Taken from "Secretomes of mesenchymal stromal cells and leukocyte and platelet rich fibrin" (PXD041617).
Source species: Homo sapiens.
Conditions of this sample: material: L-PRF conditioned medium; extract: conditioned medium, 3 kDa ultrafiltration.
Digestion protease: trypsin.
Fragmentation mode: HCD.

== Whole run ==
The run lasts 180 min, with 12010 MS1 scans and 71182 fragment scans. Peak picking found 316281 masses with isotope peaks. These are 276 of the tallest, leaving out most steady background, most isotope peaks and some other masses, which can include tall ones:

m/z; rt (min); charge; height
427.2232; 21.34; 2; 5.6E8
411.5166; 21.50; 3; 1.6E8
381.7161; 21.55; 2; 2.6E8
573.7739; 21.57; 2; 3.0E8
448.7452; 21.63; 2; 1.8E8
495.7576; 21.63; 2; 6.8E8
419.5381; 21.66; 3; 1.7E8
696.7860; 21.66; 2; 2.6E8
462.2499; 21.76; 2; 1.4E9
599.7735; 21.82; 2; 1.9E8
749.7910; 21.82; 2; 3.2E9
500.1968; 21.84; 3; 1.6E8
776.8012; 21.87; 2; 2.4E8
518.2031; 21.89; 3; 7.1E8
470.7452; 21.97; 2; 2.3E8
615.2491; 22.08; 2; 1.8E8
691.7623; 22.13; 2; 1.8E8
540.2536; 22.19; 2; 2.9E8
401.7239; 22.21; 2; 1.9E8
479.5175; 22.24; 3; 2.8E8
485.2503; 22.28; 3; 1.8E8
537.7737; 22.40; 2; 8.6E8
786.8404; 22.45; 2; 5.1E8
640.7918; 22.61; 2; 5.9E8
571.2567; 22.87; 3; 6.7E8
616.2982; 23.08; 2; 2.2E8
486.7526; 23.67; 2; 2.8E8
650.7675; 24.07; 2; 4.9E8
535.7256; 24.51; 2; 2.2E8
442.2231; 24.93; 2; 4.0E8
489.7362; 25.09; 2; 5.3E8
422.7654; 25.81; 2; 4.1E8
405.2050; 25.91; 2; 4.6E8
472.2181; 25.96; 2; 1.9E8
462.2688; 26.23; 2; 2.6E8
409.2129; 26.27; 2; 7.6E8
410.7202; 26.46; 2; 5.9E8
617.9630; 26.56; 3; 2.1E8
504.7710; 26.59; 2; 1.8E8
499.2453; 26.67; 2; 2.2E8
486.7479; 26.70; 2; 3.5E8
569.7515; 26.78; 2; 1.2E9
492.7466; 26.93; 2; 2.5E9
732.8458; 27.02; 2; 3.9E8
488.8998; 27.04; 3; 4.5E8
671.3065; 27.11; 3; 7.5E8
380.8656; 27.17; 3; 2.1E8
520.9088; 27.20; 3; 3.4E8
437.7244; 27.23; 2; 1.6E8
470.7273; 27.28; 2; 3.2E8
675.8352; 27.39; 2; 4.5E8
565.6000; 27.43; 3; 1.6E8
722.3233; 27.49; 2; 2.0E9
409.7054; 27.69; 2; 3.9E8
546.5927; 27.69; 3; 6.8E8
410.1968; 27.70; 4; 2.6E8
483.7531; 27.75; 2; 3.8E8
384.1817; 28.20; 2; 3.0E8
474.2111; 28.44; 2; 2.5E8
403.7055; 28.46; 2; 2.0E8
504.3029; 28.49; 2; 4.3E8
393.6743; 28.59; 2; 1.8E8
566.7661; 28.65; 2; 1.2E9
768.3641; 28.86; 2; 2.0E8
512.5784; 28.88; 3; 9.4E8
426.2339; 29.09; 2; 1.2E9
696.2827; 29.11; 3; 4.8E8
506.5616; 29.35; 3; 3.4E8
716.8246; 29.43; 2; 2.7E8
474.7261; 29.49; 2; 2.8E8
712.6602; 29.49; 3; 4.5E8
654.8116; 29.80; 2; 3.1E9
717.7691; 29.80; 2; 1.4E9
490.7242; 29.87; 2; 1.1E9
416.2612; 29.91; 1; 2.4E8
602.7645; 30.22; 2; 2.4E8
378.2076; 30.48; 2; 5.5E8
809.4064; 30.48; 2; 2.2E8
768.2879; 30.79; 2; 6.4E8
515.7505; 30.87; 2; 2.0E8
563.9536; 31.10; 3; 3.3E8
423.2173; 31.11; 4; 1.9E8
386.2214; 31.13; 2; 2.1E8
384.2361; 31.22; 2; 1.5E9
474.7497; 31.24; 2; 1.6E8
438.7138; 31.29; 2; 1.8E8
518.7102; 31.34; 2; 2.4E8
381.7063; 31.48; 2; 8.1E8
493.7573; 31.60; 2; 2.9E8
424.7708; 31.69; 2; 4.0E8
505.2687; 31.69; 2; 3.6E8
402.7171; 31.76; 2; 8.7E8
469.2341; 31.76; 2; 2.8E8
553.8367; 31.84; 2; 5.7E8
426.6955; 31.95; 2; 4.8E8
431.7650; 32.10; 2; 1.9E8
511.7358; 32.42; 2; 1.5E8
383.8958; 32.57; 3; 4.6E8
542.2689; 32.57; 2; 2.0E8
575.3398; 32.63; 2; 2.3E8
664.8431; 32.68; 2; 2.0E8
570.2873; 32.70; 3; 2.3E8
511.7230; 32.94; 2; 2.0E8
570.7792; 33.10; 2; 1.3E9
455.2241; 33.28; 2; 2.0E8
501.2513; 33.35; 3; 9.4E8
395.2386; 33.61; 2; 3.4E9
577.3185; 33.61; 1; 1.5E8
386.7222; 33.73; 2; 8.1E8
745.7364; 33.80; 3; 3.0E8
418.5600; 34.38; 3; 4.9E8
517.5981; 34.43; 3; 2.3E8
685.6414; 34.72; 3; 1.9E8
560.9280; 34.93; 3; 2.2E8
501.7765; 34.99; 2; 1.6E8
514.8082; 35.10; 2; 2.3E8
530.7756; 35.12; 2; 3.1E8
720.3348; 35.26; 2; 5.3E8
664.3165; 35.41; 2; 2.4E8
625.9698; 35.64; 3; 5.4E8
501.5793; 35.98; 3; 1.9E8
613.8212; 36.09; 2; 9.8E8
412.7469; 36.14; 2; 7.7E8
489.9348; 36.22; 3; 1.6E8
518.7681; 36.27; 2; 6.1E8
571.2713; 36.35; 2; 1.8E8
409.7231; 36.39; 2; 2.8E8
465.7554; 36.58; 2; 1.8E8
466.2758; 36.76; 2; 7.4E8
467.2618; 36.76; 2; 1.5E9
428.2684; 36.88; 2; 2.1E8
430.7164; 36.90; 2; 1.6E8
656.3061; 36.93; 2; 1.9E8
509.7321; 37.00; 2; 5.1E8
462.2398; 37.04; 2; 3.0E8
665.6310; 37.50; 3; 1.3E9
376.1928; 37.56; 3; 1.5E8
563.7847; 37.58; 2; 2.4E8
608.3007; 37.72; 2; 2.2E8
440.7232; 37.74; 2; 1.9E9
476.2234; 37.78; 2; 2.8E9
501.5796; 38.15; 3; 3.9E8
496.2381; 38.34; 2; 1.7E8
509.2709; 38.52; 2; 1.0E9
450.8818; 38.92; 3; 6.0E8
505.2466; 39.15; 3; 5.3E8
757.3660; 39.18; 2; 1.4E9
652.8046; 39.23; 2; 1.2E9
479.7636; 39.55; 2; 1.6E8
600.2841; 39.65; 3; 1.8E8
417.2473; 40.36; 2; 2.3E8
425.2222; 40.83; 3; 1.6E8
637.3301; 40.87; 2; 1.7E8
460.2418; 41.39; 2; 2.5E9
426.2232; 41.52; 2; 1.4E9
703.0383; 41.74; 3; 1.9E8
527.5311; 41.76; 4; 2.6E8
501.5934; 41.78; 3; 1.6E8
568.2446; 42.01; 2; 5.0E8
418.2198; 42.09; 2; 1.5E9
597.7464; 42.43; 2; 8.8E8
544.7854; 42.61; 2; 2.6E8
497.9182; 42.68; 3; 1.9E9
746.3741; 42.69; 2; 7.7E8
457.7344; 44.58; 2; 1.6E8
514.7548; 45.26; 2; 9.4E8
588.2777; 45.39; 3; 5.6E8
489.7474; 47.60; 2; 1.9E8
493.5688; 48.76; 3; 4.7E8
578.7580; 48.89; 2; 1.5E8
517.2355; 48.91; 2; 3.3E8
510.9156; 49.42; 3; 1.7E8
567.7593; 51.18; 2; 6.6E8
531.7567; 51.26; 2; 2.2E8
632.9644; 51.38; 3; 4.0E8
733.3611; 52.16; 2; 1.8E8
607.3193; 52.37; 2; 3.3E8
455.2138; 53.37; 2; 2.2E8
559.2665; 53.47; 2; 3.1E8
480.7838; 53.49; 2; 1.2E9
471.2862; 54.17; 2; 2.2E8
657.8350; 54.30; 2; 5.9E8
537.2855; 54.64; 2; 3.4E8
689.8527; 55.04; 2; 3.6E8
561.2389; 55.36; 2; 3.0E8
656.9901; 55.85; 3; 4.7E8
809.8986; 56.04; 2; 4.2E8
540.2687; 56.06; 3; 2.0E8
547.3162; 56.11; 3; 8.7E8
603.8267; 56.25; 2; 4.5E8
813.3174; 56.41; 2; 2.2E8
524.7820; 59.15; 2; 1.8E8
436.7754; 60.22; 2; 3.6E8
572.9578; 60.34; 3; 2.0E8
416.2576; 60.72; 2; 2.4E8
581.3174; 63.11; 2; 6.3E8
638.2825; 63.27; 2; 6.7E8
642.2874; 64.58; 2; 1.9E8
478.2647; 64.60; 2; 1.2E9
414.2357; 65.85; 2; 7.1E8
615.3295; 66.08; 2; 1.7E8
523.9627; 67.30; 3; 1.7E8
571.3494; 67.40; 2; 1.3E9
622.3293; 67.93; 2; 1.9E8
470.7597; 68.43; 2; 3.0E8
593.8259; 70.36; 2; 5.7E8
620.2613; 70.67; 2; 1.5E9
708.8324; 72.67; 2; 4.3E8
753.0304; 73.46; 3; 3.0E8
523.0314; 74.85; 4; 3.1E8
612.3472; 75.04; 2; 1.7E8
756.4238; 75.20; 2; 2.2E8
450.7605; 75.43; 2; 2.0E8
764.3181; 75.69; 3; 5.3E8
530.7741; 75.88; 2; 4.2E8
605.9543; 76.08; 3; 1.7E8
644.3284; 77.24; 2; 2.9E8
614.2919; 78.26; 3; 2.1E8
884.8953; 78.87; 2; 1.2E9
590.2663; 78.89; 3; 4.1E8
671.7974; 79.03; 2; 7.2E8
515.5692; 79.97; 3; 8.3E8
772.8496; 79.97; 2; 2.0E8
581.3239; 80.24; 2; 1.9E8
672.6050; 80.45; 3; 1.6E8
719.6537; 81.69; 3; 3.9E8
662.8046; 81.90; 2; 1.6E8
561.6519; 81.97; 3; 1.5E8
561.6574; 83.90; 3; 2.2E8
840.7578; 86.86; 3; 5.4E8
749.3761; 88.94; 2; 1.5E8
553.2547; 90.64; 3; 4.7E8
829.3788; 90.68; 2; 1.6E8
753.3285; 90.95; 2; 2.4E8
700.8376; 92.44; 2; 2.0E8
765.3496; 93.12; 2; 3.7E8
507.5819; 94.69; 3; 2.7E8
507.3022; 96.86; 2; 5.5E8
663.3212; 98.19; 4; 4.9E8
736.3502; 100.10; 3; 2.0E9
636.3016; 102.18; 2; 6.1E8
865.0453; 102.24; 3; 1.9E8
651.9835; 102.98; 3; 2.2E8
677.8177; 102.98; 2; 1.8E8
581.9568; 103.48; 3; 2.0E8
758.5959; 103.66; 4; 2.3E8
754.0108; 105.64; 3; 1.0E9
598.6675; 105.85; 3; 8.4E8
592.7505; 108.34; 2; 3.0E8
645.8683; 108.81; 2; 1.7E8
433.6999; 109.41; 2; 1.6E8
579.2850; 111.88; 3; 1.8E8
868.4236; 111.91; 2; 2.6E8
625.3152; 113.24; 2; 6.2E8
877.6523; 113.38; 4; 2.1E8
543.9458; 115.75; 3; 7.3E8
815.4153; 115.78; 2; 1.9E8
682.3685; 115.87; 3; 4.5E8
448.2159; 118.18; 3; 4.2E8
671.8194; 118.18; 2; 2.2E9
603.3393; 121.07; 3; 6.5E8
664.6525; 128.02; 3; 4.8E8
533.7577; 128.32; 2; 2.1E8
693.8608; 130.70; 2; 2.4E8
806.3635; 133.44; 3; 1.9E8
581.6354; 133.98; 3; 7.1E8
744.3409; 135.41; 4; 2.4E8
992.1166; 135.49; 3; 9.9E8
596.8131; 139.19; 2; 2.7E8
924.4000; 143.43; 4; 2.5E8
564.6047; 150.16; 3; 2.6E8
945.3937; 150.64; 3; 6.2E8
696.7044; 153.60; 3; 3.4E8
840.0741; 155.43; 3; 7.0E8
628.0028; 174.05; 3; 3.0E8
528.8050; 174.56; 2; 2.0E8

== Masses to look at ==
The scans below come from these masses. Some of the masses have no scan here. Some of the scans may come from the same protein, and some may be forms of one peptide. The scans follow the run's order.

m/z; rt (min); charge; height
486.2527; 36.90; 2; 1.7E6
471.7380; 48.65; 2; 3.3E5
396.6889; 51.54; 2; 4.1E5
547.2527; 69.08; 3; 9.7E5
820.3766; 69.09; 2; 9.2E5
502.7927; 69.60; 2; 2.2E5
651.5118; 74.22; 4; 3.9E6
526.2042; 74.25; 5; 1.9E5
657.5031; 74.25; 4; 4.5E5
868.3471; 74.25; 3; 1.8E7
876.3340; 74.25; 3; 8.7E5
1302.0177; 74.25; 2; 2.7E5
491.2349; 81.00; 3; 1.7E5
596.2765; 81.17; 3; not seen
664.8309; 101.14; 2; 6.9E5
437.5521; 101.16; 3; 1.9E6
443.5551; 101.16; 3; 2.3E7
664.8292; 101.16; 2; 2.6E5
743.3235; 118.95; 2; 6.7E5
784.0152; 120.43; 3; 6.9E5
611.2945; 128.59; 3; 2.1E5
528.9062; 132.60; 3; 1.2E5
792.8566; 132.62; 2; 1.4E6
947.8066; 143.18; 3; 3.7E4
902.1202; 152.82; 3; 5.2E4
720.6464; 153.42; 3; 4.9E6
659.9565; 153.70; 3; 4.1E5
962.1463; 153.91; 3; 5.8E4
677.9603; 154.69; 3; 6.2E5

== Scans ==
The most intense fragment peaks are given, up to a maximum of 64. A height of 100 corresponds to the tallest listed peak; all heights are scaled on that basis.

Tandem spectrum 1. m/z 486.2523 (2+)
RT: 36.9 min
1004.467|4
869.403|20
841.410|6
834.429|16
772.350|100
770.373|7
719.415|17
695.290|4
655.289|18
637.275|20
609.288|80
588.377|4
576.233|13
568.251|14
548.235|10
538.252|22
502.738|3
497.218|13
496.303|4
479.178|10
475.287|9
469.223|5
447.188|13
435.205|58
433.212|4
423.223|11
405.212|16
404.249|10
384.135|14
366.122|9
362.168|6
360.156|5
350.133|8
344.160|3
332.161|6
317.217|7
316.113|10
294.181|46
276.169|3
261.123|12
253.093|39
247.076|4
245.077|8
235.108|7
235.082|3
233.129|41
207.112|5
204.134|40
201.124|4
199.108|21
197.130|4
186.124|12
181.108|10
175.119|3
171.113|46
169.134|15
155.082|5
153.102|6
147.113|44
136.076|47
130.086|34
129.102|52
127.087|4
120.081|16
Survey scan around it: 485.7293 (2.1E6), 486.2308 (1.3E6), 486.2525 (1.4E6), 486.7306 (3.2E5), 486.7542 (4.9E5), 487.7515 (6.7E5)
Interpreted peaks: y1-18 (129.102), y1-17 (130.086), y1 (147.113), y2-18 (186.124), y2 (204.134), b2-18 (235.082), b2 (253.093), y3 (317.217), internal DML (360.156), b3-18 (366.122), b3 (384.135), y4 (404.249), a4 (469.223), y5 (475.287), b4 (497.218), b5 (568.251), y6 (588.377), b6-18 (637.275), b6 (655.289), y7 (719.415), y8 (834.429)
Top hit: HDMLASLGK
Conf.: 99%
Source protein: Myosin regulatory light chain 12A (MYL12A, P19105) (or a close relative)

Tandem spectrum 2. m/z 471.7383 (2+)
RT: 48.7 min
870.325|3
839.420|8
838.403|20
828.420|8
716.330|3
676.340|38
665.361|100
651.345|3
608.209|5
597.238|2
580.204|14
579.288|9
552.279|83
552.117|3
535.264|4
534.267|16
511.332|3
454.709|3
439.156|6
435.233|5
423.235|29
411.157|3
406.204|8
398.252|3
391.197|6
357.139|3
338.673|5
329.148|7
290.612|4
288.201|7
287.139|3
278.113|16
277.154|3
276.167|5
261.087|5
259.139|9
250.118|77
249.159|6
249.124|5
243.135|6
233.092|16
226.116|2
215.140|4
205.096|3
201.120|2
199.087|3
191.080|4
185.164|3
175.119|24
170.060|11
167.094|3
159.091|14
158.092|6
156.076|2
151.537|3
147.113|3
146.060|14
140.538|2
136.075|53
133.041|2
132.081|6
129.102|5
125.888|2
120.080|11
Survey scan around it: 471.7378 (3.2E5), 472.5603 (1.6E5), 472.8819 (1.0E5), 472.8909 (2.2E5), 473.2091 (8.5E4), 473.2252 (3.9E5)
Interpreted peaks: Imm-F (120.080), Imm-Y (136.075), y1-17 (158.092), y1 (175.119), internal IE-28 (215.140), internal IE (243.135), internal FT (249.124), internal YI-28 (249.159), a2 (250.118), y2-17 (259.139), b2-17 (261.087), y2 (276.167), internal YI (277.154), b2 (278.113), b3 (391.197), y3-17 (406.204), y3 (423.235), y4-18 (534.267), y4 (552.279), y5 (665.361), y6 (828.420)
Top hit: NYIEFTR
Conf.: 99%
Source protein: Myosin regulatory light chain 12A (MYL12A, P19105) (or a close relative)

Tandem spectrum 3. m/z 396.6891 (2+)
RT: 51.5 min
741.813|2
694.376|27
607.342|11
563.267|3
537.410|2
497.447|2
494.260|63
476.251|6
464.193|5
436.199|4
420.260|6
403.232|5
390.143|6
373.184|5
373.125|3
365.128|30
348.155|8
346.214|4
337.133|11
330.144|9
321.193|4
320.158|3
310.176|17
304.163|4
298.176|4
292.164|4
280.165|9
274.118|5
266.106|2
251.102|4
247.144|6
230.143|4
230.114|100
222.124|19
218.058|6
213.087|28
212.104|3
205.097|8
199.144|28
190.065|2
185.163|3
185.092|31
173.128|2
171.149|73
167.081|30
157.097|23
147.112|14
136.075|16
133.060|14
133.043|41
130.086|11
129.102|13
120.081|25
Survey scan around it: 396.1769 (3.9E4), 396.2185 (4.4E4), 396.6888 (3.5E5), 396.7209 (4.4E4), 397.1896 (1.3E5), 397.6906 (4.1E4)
Interpreted peaks: Imm-F (120.081), Imm-C(cam) (133.043), y1 (133.060), a2 (171.149), b2 (199.144), y2-18 (212.104), y2-17 (213.087), y2 (230.114), internal VFG (304.163), b3 (346.214), internal FGC[+57.0215] (365.128), y3-17 (373.125), y3 (390.143), b4 (403.232), internal VFGC[+57.0215] (464.193), b5 (563.267)
Top hit: VVFGC[+57.0215]PN
Conf.: 95%
Source protein: Complement C3 (C3, P01024)

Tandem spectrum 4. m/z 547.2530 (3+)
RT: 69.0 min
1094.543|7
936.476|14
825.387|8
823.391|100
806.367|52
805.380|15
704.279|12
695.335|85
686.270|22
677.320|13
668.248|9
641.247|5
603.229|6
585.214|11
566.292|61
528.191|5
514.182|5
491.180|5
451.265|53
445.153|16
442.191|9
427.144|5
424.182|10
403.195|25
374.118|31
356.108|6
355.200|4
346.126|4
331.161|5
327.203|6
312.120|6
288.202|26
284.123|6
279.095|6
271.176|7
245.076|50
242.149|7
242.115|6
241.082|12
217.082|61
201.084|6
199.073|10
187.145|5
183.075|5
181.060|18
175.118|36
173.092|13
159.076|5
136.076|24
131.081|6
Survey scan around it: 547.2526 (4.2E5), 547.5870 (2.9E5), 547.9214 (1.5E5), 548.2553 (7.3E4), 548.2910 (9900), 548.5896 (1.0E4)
Interpreted peaks: internal TG-28 (131.081), Imm-Y (136.076), internal TG (159.076), internal AT (173.092), y1 (175.118), a2 (217.082), internal IQ (242.149), b2 (245.076), y2-17 (271.176), internal DY (279.095), y2 (288.202), internal ATGT (331.161), a3 (346.126), b3-18 (356.108), b3 (374.118), y6-18^2 (403.195), b4-18 (427.144), b4 (445.153), y3 (451.265), b5-18 (528.191), y4 (566.292), b6-18 (585.214), b6 (603.229), y5-18 (677.320), y5 (695.335), y6-18 (805.380), y6-17 (806.367), y6 (823.391), y7 (936.476), y9 (1094.543)
Top hit: DEEATGTIQEDYLR
Conf.: 99%
Source protein: Myosin regulatory light chain 12A (MYL12A, P19105) (or a close relative)

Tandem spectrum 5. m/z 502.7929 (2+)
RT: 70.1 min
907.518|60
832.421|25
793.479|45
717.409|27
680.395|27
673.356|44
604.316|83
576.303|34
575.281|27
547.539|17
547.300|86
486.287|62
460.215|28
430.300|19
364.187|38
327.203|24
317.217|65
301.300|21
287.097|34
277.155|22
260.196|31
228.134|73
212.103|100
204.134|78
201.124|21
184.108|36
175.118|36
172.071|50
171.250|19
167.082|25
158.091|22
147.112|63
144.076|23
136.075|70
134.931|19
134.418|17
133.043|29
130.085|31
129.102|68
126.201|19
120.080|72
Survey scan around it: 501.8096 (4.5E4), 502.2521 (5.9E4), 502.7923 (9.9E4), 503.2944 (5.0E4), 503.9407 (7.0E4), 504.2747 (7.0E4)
Interpreted peaks: y1-18 (129.102), y1-17 (130.085), Imm-Y (136.075), y1 (147.112), a2 (184.108), y2 (204.134), b2 (212.103), y3 (317.217), internal LSY (364.187), y4 (430.300), b5 (575.281), y6 (680.395), y7 (793.479), y8 (907.518)
Top hit: PNLSYIIGK
Conf.: 99%
Source protein: Complement C3 (C3, P01024)

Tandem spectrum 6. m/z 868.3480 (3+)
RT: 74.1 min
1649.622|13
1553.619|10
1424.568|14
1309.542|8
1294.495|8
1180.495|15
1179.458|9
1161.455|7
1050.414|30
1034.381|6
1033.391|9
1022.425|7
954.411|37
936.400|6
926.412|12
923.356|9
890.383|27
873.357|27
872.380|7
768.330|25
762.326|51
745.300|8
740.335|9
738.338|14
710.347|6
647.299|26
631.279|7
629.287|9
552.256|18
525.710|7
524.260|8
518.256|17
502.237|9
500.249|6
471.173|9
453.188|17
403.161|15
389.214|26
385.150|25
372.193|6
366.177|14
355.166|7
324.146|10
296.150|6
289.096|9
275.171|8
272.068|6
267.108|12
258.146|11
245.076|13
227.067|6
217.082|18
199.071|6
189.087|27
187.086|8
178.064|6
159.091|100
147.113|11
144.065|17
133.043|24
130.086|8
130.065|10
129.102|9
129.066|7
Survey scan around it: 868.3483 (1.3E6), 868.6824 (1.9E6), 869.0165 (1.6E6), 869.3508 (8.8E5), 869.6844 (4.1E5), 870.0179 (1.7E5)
Interpreted peaks: y1-18 (129.102), y1-17 (130.086), Imm-C(cam) (133.043), y1 (147.113), Imm-W (159.091), a2 (189.087), b2-18 (199.071), b2 (217.082), internal ED-18 (227.067), internal ED (245.076), y2-17 (258.146), internal EH (267.108), y2 (275.171), internal C[+57.0215]Q (289.096), internal HW-28 (296.150), internal HW (324.146), internal VEH (366.177), b3-18 (385.150), y3 (389.214), b3 (403.161), internal EHW (453.188), internal PEED (471.173), y4-18 (500.249), y4 (518.256), y8^2 (525.710), internal WVEH (552.256), y5-18 (629.287), y5 (647.299), a6 (740.335), y6-17 (745.300), y6 (762.326), b6 (768.330), y7-18 (872.380), y7-17 (873.357), y7 (890.383), a7 (926.412), b7-18 (936.400), b7 (954.411), y8-17 (1033.391), b16-18^2 (1034.381), y8 (1050.414), y9-18 (1161.455), y9 (1179.458), b9 (1180.495), y10 (1294.495), b10 (1309.542), b11 (1424.568), b12 (1553.619), y13 (1649.622)
Top hit: DTWVEHWPEEDEC[+57.0215]QDEENQK
Conf.: 99%
Source protein: Complement C3 (C3, P01024)

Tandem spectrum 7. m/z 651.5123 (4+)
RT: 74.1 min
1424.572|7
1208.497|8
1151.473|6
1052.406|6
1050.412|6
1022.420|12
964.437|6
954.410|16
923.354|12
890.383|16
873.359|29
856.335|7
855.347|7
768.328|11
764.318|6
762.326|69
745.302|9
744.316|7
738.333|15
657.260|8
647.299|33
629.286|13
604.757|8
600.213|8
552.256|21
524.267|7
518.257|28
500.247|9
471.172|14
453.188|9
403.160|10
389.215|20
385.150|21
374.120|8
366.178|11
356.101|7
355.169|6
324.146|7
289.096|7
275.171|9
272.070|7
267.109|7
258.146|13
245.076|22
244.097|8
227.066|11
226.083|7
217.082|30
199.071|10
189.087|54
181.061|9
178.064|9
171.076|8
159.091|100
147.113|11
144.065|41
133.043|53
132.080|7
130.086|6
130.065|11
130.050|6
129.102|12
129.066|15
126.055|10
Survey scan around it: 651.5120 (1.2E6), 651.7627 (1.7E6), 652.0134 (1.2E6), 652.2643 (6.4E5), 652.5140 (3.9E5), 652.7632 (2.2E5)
The same neutral mass as scan 6, at another charge and at about the same time. The peaks in common include scan 6's y1, y2, y3, y4, y5, y6, y7 and y8.
Interpreted peaks: y1-18 (129.102), y1-17 (130.086), Imm-C(cam) (133.043), y1 (147.113), Imm-W (159.091), a2 (189.087), b2-18 (199.071), b2 (217.082), internal ED-18 (227.066), internal ED (245.076), y2-17 (258.146), internal EH (267.109), y2 (275.171), internal C[+57.0215]Q (289.096), internal HW (324.146), internal VEH (366.178), internal EED (374.120), b3-18 (385.150), y3 (389.215), b3 (403.160), internal EHW (453.188), internal PEED (471.172), y4-18 (500.247), y4 (518.257), internal WVEH (552.256), internal PEEDE (600.213), y5-18 (629.286), y5 (647.299), y6-18 (744.316), y6-17 (745.302), y6 (762.326), b6 (768.328), y7-17 (873.359), y7 (890.383), b7 (954.410), y8 (1050.412), b11 (1424.572)
Top hit: DTWVEHWPEEDEC[+57.0215]QDEENQK
Conf.: 99%
Source protein: Complement C3 (C3, P01024)

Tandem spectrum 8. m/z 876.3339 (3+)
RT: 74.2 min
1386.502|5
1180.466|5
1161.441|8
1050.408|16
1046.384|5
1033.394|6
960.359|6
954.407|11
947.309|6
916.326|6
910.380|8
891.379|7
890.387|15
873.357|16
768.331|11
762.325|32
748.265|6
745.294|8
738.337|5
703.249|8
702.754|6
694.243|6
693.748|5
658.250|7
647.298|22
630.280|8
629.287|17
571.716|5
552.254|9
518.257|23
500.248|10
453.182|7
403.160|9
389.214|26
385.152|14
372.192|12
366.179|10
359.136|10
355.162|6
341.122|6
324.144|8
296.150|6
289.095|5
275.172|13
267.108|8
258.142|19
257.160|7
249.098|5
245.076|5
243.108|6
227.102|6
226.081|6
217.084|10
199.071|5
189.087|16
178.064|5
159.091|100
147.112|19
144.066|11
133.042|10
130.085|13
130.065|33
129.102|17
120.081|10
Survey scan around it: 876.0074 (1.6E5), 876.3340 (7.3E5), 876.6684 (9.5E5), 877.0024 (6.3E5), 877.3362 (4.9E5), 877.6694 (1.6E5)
Compared with scan 6, this peptide measures about 23.96 Da heavier. The peaks in common include scan 6's y1, y2, y3, y4, y5, y6, y7 and y8.
Interpreted peaks: y1-18 (129.102), y1-17 (130.085), Imm-C(cam) (133.042), y1 (147.112), Imm-W (159.091), a2 (189.087), b2-18 (199.071), b2 (217.084), internal NQ (243.108), internal ED (245.076), internal EH-18 (249.098), y2-18 (257.160), y2-17 (258.142), internal EH (267.108), y2 (275.172), internal C[+57.0215]Q (289.095), internal HW-28 (296.150), internal HW (324.144), internal VEH (366.179), b3-18 (385.152), y3 (389.214), b3 (403.160), y4-18 (500.248), y4 (518.257), internal WVEH (552.254), y5-18 (629.287), y5 (647.298), b10-18^2 (658.250), y6-17 (745.294), y6 (762.325), b6 (768.331), y7-17 (873.357), y7 (890.387), b7 (954.407), y8-17 (1033.394), y8 (1050.408), y9-18 (1161.441)
Top hit: DTWVEHWPEEDEC[+57.0215]QDEENQK + an aluminium ion in place of three protons (+23.958 Da) (site open)
Conf.: 90%
Source protein: Complement C3 (C3, P01024)

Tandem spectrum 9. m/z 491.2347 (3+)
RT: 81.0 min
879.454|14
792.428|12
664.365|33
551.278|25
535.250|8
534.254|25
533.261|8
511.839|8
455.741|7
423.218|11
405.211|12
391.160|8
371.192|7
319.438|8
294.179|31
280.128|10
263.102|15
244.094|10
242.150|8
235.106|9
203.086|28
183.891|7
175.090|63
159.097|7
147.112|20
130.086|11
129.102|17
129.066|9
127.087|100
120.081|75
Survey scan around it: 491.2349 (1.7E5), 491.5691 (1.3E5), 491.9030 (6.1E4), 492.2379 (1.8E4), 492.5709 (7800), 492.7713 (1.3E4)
Interpreted peaks: Imm-F (120.081), y1-18 (129.102), y1-17 (130.086), y1 (147.112), a2 (175.090), b2 (203.086), internal FD-28 (235.106), internal QI (242.150), internal DQ (244.094), internal FD (263.102), y2 (294.179), internal IQE (371.192), internal FDQ (391.160), y3-18 (405.211), y3 (423.218), y4-17 (534.254), y4 (551.278), y5 (664.365), y6 (792.428), y7 (879.454)
Top hit: AMFDQSQIQEFK
Conf.: 99%
Source protein: Myosin regulatory light chain 12A (MYL12A, P19105) (or a close relative)

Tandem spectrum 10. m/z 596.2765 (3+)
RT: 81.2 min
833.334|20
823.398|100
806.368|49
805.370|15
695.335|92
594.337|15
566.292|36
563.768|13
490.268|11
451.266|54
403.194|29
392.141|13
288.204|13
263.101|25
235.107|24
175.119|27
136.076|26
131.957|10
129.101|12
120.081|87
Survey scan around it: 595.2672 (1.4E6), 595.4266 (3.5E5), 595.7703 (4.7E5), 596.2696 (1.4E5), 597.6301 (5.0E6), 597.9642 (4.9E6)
Against scan 4, this peptide measures about 147.07 Da heavier. Recurring here: that scan's y1, y2, y3, y4, y5 and y6. Moved by the same mass: that scan's b2 to 392.141 (b3 here).
Interpreted peaks: Imm-F (120.081), Imm-Y (136.076), y1 (175.119), a2 (235.107), b2 (263.101), y2 (288.204), b3 (392.141), y6-18^2 (403.194), y3 (451.266), y4 (566.292), y5 (695.335), y6-18 (805.370), y6-17 (806.368), y6 (823.398), b8-18 (833.334)
Top hit: FDEEATGTIQEDYLR
Conf.: 99%
Source protein: Myosin regulatory light chain 12A (MYL12A, P19105) (or a close relative)

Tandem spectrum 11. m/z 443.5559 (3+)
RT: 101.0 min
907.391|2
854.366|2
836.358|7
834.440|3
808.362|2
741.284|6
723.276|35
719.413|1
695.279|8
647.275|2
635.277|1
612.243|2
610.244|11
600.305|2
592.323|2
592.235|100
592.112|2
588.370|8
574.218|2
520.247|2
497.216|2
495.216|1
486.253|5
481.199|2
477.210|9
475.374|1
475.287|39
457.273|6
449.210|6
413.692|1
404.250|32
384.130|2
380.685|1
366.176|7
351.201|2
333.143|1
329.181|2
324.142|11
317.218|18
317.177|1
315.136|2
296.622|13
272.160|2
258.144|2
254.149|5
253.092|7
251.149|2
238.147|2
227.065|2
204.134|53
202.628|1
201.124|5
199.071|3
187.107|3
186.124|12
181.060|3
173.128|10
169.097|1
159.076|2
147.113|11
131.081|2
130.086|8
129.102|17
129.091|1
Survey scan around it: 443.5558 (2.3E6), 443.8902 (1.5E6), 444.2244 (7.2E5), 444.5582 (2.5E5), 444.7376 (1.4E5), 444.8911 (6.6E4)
Compared with scan 1, this peptide measures about 357.16 Da heavier. The peaks in common include that scan's y1, y2, y3, y4, y5, y6, y7 and y8. Shifted by that mass: that scan's b2 to 610.244 (b5 here), b3 to 741.284 (b6 here), b4 to 854.366 (b7 here).
Interpreted peaks: y1-18 (129.102), y1-17 (130.086), internal AS-28 (131.081), y1 (147.113), internal AS (159.076), internal SL-28 (173.128), y2-18 (186.124), y2-17 (187.107), internal SL (201.124), y4^2 (202.628), y2 (204.134), b2-18 (227.065), y5^2 (238.147), internal LH (251.149), internal HD (253.092), internal LAS-18 (254.149), internal SLG (258.144), internal LAS (272.160), b5-18^2 (296.622), y3 (317.218), internal ASLG (329.181), y7-18^2 (351.201), internal DLH (366.176), internal HDM (384.130), y4 (404.250), y5-18 (457.273), y5 (475.287), b4-18 (477.210), y9^2 (486.253), b4 (495.216), internal LHDM (497.216), y6 (588.370), b5-18 (592.235), y11^2 (600.305), b5 (610.244), y7 (719.413), b6-18 (723.276), b6 (741.284), y8 (834.440), b7-18 (836.358), b7 (854.366), b8-18 (907.391)
Top hit: EDLHDMLASLGK
Conf.: 99%
Source protein: Myosin regulatory light chain 12A (MYL12A, P19105) (or a close relative)

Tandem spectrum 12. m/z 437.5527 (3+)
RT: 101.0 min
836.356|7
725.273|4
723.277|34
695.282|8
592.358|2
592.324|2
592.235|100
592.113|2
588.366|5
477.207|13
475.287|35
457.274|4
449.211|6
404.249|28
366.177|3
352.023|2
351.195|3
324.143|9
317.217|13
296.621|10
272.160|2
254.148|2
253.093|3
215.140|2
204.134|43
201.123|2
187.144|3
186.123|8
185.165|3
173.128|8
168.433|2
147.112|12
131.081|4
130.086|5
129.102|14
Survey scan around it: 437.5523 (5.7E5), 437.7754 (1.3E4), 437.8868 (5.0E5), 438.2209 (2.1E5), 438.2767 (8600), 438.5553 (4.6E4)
Relative to scan 11, the neutral mass is about 18.01 Da lighter. The peaks in common include that scan's y1, y2, y3, y4, y5 and y6. Moved by the same mass: scan 11's b4 to 477.207, b5 to 592.235, b6 to 723.277, b7 to 836.356.
Interpreted peaks: y1-18 (129.102), y1-17 (130.086), y1 (147.112), internal SL-28 (173.128), y2-18 (186.123), internal SL (201.123), y2 (204.134), internal HD (253.093), internal LAS-18 (254.148), internal LAS (272.160), b5^2 (296.621), y3 (317.217), internal DLH (366.177), y4 (404.249), a4 (449.211), y5-18 (457.274), y5 (475.287), b4 (477.207), y6 (588.366), b5 (592.235), a6 (695.282), b6 (723.277), b7 (836.356)
Top hit: [-18.0106]-EDLHDMLASLGK
Conf.: 75%
Source protein: Myosin regulatory light chain 12A (MYL12A, P19105) (or a close relative), if the peptide is right

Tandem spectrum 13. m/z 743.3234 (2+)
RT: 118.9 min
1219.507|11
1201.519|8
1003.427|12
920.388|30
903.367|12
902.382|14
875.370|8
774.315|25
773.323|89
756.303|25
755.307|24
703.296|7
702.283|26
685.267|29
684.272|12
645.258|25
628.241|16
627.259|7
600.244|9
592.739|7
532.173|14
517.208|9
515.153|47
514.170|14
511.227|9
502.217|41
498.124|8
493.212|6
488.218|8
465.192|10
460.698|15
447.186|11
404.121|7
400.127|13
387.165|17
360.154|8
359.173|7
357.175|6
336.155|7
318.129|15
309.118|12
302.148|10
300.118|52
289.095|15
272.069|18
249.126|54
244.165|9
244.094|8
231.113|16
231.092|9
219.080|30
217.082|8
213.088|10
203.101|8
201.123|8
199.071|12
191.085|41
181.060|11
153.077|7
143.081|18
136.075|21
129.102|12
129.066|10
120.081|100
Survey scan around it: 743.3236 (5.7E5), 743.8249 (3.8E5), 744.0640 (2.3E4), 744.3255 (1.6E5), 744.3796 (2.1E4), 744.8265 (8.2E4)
Interpreted peaks: Imm-F (120.081), internal GA (129.066), internal SM-28 (191.085), internal ES-18 (199.071), internal ES (217.082), internal SM (219.080), y2-18 (231.113), y2 (249.126), b2-17 (272.069), b2 (289.095), internal TES-18 (300.118), internal TES (318.129), y3 (336.155), internal QDL (357.175), b3-17 (400.127), internal C[+57.0215]QD (404.121), y4-18 (447.186), y4 (465.192), b4-18 (514.170), b4-17 (515.153), internal C[+57.0215]QDL (517.208), b4 (532.173), b5-18 (627.259), b5-17 (628.241), b5 (645.258), b6-18 (684.272), b6-17 (685.267), b6 (702.283), b7-18 (755.307), b7-17 (756.303), b7 (773.323), b8-18 (902.382), b8-17 (903.367), b8 (920.388), b9-18 (1003.427), b11-18 (1219.507)
Top hit: QC[+57.0215]QDLGAFTESMV
Conf.: 99%
Source protein: Complement C3 (C3, P01024)

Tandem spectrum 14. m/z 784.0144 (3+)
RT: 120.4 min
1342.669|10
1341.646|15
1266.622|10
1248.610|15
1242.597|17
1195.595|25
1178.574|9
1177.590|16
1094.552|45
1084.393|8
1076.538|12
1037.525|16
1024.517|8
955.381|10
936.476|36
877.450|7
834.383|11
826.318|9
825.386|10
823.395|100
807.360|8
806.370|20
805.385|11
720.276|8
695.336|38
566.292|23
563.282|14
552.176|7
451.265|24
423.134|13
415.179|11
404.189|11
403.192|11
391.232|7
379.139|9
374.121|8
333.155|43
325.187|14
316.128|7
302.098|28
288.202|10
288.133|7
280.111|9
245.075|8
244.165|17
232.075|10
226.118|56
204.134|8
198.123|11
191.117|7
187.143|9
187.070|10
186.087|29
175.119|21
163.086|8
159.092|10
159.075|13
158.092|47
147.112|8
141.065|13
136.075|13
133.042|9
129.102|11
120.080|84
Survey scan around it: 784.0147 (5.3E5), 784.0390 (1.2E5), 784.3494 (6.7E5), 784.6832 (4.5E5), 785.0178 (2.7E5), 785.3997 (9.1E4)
Against scan 10, this peptide measures about 563.21 Da heavier. Recurring here: that scan's y1, y2, y3, y4, y5 and y6. Moved by the same mass: that scan's b2 to 826.318 (b7 here).
Interpreted peaks: Imm-F (120.080), Imm-C(cam) (133.042), Imm-Y (136.075), internal TG-18 (141.065), a2 (158.092), internal TG (159.075), y1 (175.119), b2 (186.087), internal AC[+57.0215] (232.075), internal DE (245.075), y2 (288.202), b3-17 (316.128), b3 (333.155), internal DEE (374.121), y6-18^2 (403.192), b4 (404.189), internal C[+57.0215]FD (423.134), y3 (451.265), internal C[+57.0215]FDE (552.176), y4 (566.292), y5 (695.336), y6-18 (805.385), y6-17 (806.370), y6 (823.395), b7 (826.318), y7 (936.476), y8 (1037.525), y9-18 (1076.538), b9 (1084.393), y9 (1094.552), y10-18 (1177.590), y10-17 (1178.574), y10 (1195.595), y11-18 (1248.610), y11 (1266.622)
Top hit: NAFAC[+57.0215]FDEEATGTIQEDYLR
Conf.: 99%
Source protein: Myosin regulatory light chain 12A (MYL12A, P19105) (or a close relative)

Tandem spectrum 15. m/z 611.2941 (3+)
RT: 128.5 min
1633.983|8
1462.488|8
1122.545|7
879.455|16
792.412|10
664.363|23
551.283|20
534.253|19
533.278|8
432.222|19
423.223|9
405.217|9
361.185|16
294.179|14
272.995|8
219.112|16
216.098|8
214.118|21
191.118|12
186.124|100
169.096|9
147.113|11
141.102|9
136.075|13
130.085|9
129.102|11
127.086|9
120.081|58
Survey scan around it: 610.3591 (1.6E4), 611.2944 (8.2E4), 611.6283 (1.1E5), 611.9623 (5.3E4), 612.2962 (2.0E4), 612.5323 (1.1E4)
Relative to scan 9, this peptide measures about 360.18 Da heavier. Recurring here: that scan's y1, y2, y3, y4, y5, y6 and y7.
Interpreted peaks: Imm-F (120.081), y1-18 (129.102), y1-17 (130.085), y1 (147.113), a2 (186.124), internal FA-28 (191.118), b2 (214.118), internal QS (216.098), internal FA (219.112), y2 (294.179), b3 (361.185), y3-18 (405.217), y3 (423.223), b4 (432.222), y4-18 (533.278), y4-17 (534.253), y4 (551.283), y5 (664.363), y6 (792.412), y7 (879.455), y9 (1122.545)
Top hit: NVFAMFDQSQIQEFK
Conf.: 99%
Source protein: Myosin regulatory light chain 12A (MYL12A, P19105) (or a close relative)

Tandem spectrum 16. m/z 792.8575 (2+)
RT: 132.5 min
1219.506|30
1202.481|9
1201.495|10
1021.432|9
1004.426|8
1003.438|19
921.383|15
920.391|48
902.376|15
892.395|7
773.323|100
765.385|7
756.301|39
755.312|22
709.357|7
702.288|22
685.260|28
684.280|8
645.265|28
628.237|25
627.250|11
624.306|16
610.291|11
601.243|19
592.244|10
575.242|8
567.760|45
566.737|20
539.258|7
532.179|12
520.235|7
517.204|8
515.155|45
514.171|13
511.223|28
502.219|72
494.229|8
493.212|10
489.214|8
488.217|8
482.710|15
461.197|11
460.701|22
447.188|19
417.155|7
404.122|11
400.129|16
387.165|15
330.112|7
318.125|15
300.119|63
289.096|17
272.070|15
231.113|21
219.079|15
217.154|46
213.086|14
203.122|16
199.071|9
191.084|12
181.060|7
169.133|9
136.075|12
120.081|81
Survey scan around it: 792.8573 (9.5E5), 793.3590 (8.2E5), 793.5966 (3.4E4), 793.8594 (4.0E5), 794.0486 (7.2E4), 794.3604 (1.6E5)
Compared with scan 13, the neutral mass is about 99.07 Da heavier. Shared peaks include scan 13's b2, b4, b5, b6, b7 and b8.
Interpreted peaks: Imm-F (120.081), internal SM-28 (191.084), y2 (217.154), internal SM (219.079), b2-17 (272.070), b2 (289.096), b3-17 (400.129), internal C[+57.0215]QD (404.122), b3 (417.155), internal ESMV (447.188), b4-18 (514.171), b4-17 (515.155), internal C[+57.0215]QDL (517.204), b4 (532.179), b5-18 (627.250), b5-17 (628.237), b5 (645.265), b6-18 (684.280), b6-17 (685.260), b6 (702.288), b7-18 (755.312), b7-17 (756.301), b7 (773.323), a8 (892.395), b8-18 (902.376), b8 (920.391), b9 (1021.432), b11-18 (1219.506)
Top hit: QC[+57.0215]QDLGAFTESMVV
Conf.: 99%
Source protein: Complement C3 (C3, P01024)

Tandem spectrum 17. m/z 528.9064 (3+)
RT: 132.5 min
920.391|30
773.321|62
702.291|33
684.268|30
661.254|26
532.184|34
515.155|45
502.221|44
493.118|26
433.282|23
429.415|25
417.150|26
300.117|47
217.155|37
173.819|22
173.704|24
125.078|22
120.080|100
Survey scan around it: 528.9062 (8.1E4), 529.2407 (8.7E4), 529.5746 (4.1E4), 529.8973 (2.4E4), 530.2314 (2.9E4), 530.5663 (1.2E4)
Same neutral mass as scan 16, at another charge and at about the same time. Recurring here: that scan's b3, b4, b6, b7, b8 and y2.
Interpreted peaks: Imm-F (120.080), y2 (217.155), b3 (417.150), b4-17 (515.155), b4 (532.184), b6-18 (684.268), b6 (702.291), b7 (773.321), b8 (920.391)
Top hit: QC[+57.0215]QDLGAFTESMVV
Conf.: 90%
Source protein: Complement C3 (C3, P01024)

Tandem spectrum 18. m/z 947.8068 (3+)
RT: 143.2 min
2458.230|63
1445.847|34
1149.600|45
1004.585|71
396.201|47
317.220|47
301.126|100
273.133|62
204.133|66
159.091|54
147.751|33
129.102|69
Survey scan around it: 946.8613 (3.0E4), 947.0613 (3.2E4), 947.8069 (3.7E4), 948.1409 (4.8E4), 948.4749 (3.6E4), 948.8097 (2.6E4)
Interpreted peaks: y1-18 (129.102), Imm-W (159.091), y2 (204.133), b4^2 (273.133), b2 (301.126), y3 (317.220), b3-18 (396.201), y9 (1004.585)
Top hit: HYLMWGLSSDFWGEKPNLSYIIGK
Conf.: 60%
Source protein: Complement C3 (C3, P01024), if the peptide is right

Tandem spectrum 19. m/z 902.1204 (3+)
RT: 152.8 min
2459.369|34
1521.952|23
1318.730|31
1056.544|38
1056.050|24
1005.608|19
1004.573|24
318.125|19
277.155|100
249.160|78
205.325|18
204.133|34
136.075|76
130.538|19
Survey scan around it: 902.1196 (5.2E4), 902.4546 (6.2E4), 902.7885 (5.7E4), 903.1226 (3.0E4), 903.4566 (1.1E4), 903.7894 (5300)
Interpreted peaks: Imm-Y (136.075), y2 (204.133), a2 (249.160), b2 (277.155), internal MW (318.125), y9 (1004.573), y12 (1318.730)
Top hit: YLMWGLSSDFWGEKPNLSYIIGK
Conf.: 60%
Source protein: Complement C3 (C3, P01024), if the peptide is right

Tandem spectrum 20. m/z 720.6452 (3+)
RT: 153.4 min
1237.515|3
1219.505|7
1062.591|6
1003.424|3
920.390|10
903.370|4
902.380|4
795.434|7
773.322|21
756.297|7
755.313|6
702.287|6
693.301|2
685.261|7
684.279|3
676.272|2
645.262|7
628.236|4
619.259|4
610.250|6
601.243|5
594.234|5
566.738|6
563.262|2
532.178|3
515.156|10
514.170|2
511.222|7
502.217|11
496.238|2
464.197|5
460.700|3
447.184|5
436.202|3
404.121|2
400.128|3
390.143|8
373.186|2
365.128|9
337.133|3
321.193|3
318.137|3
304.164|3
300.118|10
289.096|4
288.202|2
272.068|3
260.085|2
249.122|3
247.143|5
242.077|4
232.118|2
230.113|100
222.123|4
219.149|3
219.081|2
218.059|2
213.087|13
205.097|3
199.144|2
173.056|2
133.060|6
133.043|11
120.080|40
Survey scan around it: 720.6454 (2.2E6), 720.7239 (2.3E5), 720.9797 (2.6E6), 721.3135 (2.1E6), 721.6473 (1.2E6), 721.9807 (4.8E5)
Relative to scan 16, this peptide measures about 575.21 Da heavier. Shared peaks include scan 16's b2, b4, b5, b6, b7 and b8.
Interpreted peaks: Imm-F (120.080), Imm-C(cam) (133.043), y1 (133.060), internal VV (199.144), internal FG (205.097), y2-17 (213.087), internal GC[+57.0215] (218.059), internal SM (219.081), internal VF-28 (219.149), y2 (230.113), internal VF (247.143), internal FT (249.122), b2-17 (272.068), b2 (289.096), internal VFG (304.164), internal FGC[+57.0215] (365.128), y3 (390.143), b3-17 (400.128), internal C[+57.0215]QD (404.121), internal VFGC[+57.0215] (464.197), b4-18 (514.170), b4-17 (515.156), b4 (532.178), y5 (594.234), b5-17 (628.236), b5 (645.262), y6-17 (676.272), b6-18 (684.279), b6-17 (685.261), y6 (693.301), b6 (702.287), b7-18 (755.313), b7-17 (756.297), b7 (773.322), b8-18 (902.380), b8-17 (903.370), b8 (920.390), b9-18 (1003.424), b11-18 (1219.505), b11 (1237.515)
Top hit: QC[+57.0215]QDLGAFTESMVVFGC[+57.0215]PN
Conf.: 99%
Source protein: Complement C3 (C3, P01024)

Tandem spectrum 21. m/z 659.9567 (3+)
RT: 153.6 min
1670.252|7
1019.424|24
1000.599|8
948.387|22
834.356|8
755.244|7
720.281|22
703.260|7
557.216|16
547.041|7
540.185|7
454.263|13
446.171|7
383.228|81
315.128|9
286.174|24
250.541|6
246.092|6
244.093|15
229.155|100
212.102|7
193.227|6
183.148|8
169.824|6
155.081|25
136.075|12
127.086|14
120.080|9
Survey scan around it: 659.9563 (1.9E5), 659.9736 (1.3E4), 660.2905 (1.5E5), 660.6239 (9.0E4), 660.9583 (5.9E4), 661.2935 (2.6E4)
Interpreted peaks: internal PG-28 (127.086), Imm-Y (136.075), internal PG (155.081), b2 (212.102), y2 (229.155), internal NE (244.093), y3 (286.174), internal NEA (315.128), y4 (383.228), y5 (454.263), b5-17 (540.185), b5 (557.216), b6-17 (703.260), b6 (720.281), b8 (948.387), b9 (1019.424)
Top hit: NPTDEYLDAMMNEAPGPI
Conf.: 99%
Source protein: Myosin regulatory light chain 12A (MYL12A, P19105)

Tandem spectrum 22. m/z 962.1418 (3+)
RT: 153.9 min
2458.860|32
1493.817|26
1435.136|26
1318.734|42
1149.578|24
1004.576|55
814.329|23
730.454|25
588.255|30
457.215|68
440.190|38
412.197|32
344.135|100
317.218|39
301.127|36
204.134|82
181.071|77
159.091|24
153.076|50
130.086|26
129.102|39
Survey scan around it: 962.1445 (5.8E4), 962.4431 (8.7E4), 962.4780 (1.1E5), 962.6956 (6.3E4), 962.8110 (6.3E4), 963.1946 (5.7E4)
Interpreted peaks: y1-18 (129.102), y1-17 (130.086), a1 (153.076), Imm-W (159.091), b1 (181.071), y2 (204.134), y3 (317.218), b2 (344.135), b3 (457.215), b4 (588.255), y9 (1004.576), y12 (1318.734)
Top hit: [+43.0058]-HYLMWGLSSDFWGEKPNLSYIIGK
Conf.: 40%
Source protein: Complement C3 (C3, P01024), if the peptide is right

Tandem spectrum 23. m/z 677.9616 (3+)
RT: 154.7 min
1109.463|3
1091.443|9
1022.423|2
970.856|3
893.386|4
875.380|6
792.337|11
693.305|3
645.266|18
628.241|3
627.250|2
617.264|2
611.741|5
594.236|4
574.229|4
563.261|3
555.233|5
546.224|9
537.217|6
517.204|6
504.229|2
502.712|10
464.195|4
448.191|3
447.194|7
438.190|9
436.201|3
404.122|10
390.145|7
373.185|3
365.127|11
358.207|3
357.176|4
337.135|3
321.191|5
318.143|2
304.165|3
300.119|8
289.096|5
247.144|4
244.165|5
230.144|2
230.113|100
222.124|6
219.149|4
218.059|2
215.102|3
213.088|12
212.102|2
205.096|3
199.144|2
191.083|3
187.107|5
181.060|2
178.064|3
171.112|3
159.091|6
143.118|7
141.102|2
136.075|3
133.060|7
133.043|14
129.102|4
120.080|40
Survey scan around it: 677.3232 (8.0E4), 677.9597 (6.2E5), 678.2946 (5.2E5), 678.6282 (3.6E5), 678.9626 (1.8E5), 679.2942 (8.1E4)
Compared with scan 20, the neutral mass is about 128.05 Da lighter. Shared peaks include that scan's y1, y2, y3, y5 and y6. Shifted by that mass: scan 20's b4 to 404.122 (b3 here), b5 to 517.204 (b4 here), b6 to 574.229 (b5 here), b7 to 645.266 (b6 here), b8 to 792.337 (b7 here).
Interpreted peaks: Imm-F (120.080), a1 (133.043), y1 (133.060), internal LG-28 (143.118), internal LG (171.112), internal VV (199.144), internal FG (205.096), y2-18 (212.102), y2-17 (213.088), internal GC[+57.0215] (218.059), internal VF-28 (219.149), y2 (230.113), internal VF (247.144), b2 (289.096), internal VFG (304.165), internal QDL (357.176), internal FGC[+57.0215] (365.127), y3 (390.145), b3 (404.122), internal ESMV (447.194), internal VFGC[+57.0215] (464.195), b4 (517.204), b5 (574.229), y5 (594.236), b6-18 (627.250), b6-17 (628.241), b6 (645.266), y6 (693.305), b7 (792.337), b8-18 (875.380), b8 (893.386), b9 (1022.423), b10-18 (1091.443), b10 (1109.463)
Top hit: C[+57.0215]QDLGAFTESMVVFGC[+57.0215]PN
Conf.: 99%
Source protein: Complement C3 (C3, P01024)

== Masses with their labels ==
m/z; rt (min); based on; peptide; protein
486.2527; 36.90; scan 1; HDMLASLGK; MYL12A (or a close relative)
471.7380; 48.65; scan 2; NYIEFTR; MYL12A (or a close relative)
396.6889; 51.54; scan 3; VVFGC[+57.0215]PN; C3
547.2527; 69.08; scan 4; DEEATGTIQEDYLR; MYL12A (or a close relative)
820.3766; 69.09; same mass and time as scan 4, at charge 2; DEEATGTIQEDYLR; MYL12A (or a close relative)
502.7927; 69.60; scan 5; PNLSYIIGK; C3
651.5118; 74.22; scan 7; DTWVEHWPEEDEC[+57.0215]QDEENQK; C3
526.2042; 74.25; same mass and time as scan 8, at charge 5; DTWVEHWPEEDEC[+57.0215]QDEENQK with an aluminium ion in place of three protons (+23.958 Da); the site is not settled; C3
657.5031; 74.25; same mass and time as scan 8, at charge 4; DTWVEHWPEEDEC[+57.0215]QDEENQK, carrying an aluminium ion in place of three protons (+23.958 Da) at an undetermined site; C3
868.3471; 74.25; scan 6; DTWVEHWPEEDEC[+57.0215]QDEENQK; C3
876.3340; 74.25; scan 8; DTWVEHWPEEDEC[+57.0215]QDEENQK with an aluminium ion in place of three protons (+23.958 Da) (unlocalised); C3
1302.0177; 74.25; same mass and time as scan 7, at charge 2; DTWVEHWPEEDEC[+57.0215]QDEENQK; C3
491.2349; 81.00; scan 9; AMFDQSQIQEFK; MYL12A (or a close relative)
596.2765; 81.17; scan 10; FDEEATGTIQEDYLR; MYL12A (or a close relative)
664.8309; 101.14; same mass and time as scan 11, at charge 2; EDLHDMLASLGK; MYL12A (or a close relative)
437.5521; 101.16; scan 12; [-18.0106]-EDLHDMLASLGK (uncertain); MYL12A (or a close relative), if the peptide is right
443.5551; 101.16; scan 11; EDLHDMLASLGK; MYL12A (or a close relative)
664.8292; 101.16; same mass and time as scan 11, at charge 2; EDLHDMLASLGK; MYL12A (or a close relative)
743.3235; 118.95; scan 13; QC[+57.0215]QDLGAFTESMV; C3
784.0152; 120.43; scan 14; NAFAC[+57.0215]FDEEATGTIQEDYLR; MYL12A (or a close relative)
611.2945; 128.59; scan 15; NVFAMFDQSQIQEFK; MYL12A (or a close relative)
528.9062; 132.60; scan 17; QC[+57.0215]QDLGAFTESMVV; C3
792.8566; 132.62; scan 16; QC[+57.0215]QDLGAFTESMVV; C3
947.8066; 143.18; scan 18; HYLMWGLSSDFWGEKPNLSYIIGK (uncertain); C3, if the peptide is right
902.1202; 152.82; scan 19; YLMWGLSSDFWGEKPNLSYIIGK (uncertain); C3, if the peptide is right
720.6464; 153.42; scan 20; QC[+57.0215]QDLGAFTESMVVFGC[+57.0215]PN; C3
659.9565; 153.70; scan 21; NPTDEYLDAMMNEAPGPI; MYL12A
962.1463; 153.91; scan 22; [+43.0058]-HYLMWGLSSDFWGEKPNLSYIIGK (only a guess); C3, if the peptide is right
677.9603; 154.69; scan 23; C[+57.0215]QDLGAFTESMVVFGC[+57.0215]PN; C3

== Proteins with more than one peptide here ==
- Scans 1, 2, 4, 9, 10, 11, 14, 15 and 21: 9 peptides of Myosin regulatory light chain 12A (MYL12A, P19105). These scans cover residues 20-34, 51-80, 104-123 and 154-160 of its 171 residues. 8 of the peptides could also come from a close relative. Scan 12 may belong here too.
- Scans 3, 5, 6, 7, 8, 13, 16, 17, 20 and 23: 7 peptides of Complement C3 (C3, P01024). These scans cover residues 1616-1663 of its 1663 residues. Scans 18, 19 and 22 may belong here too.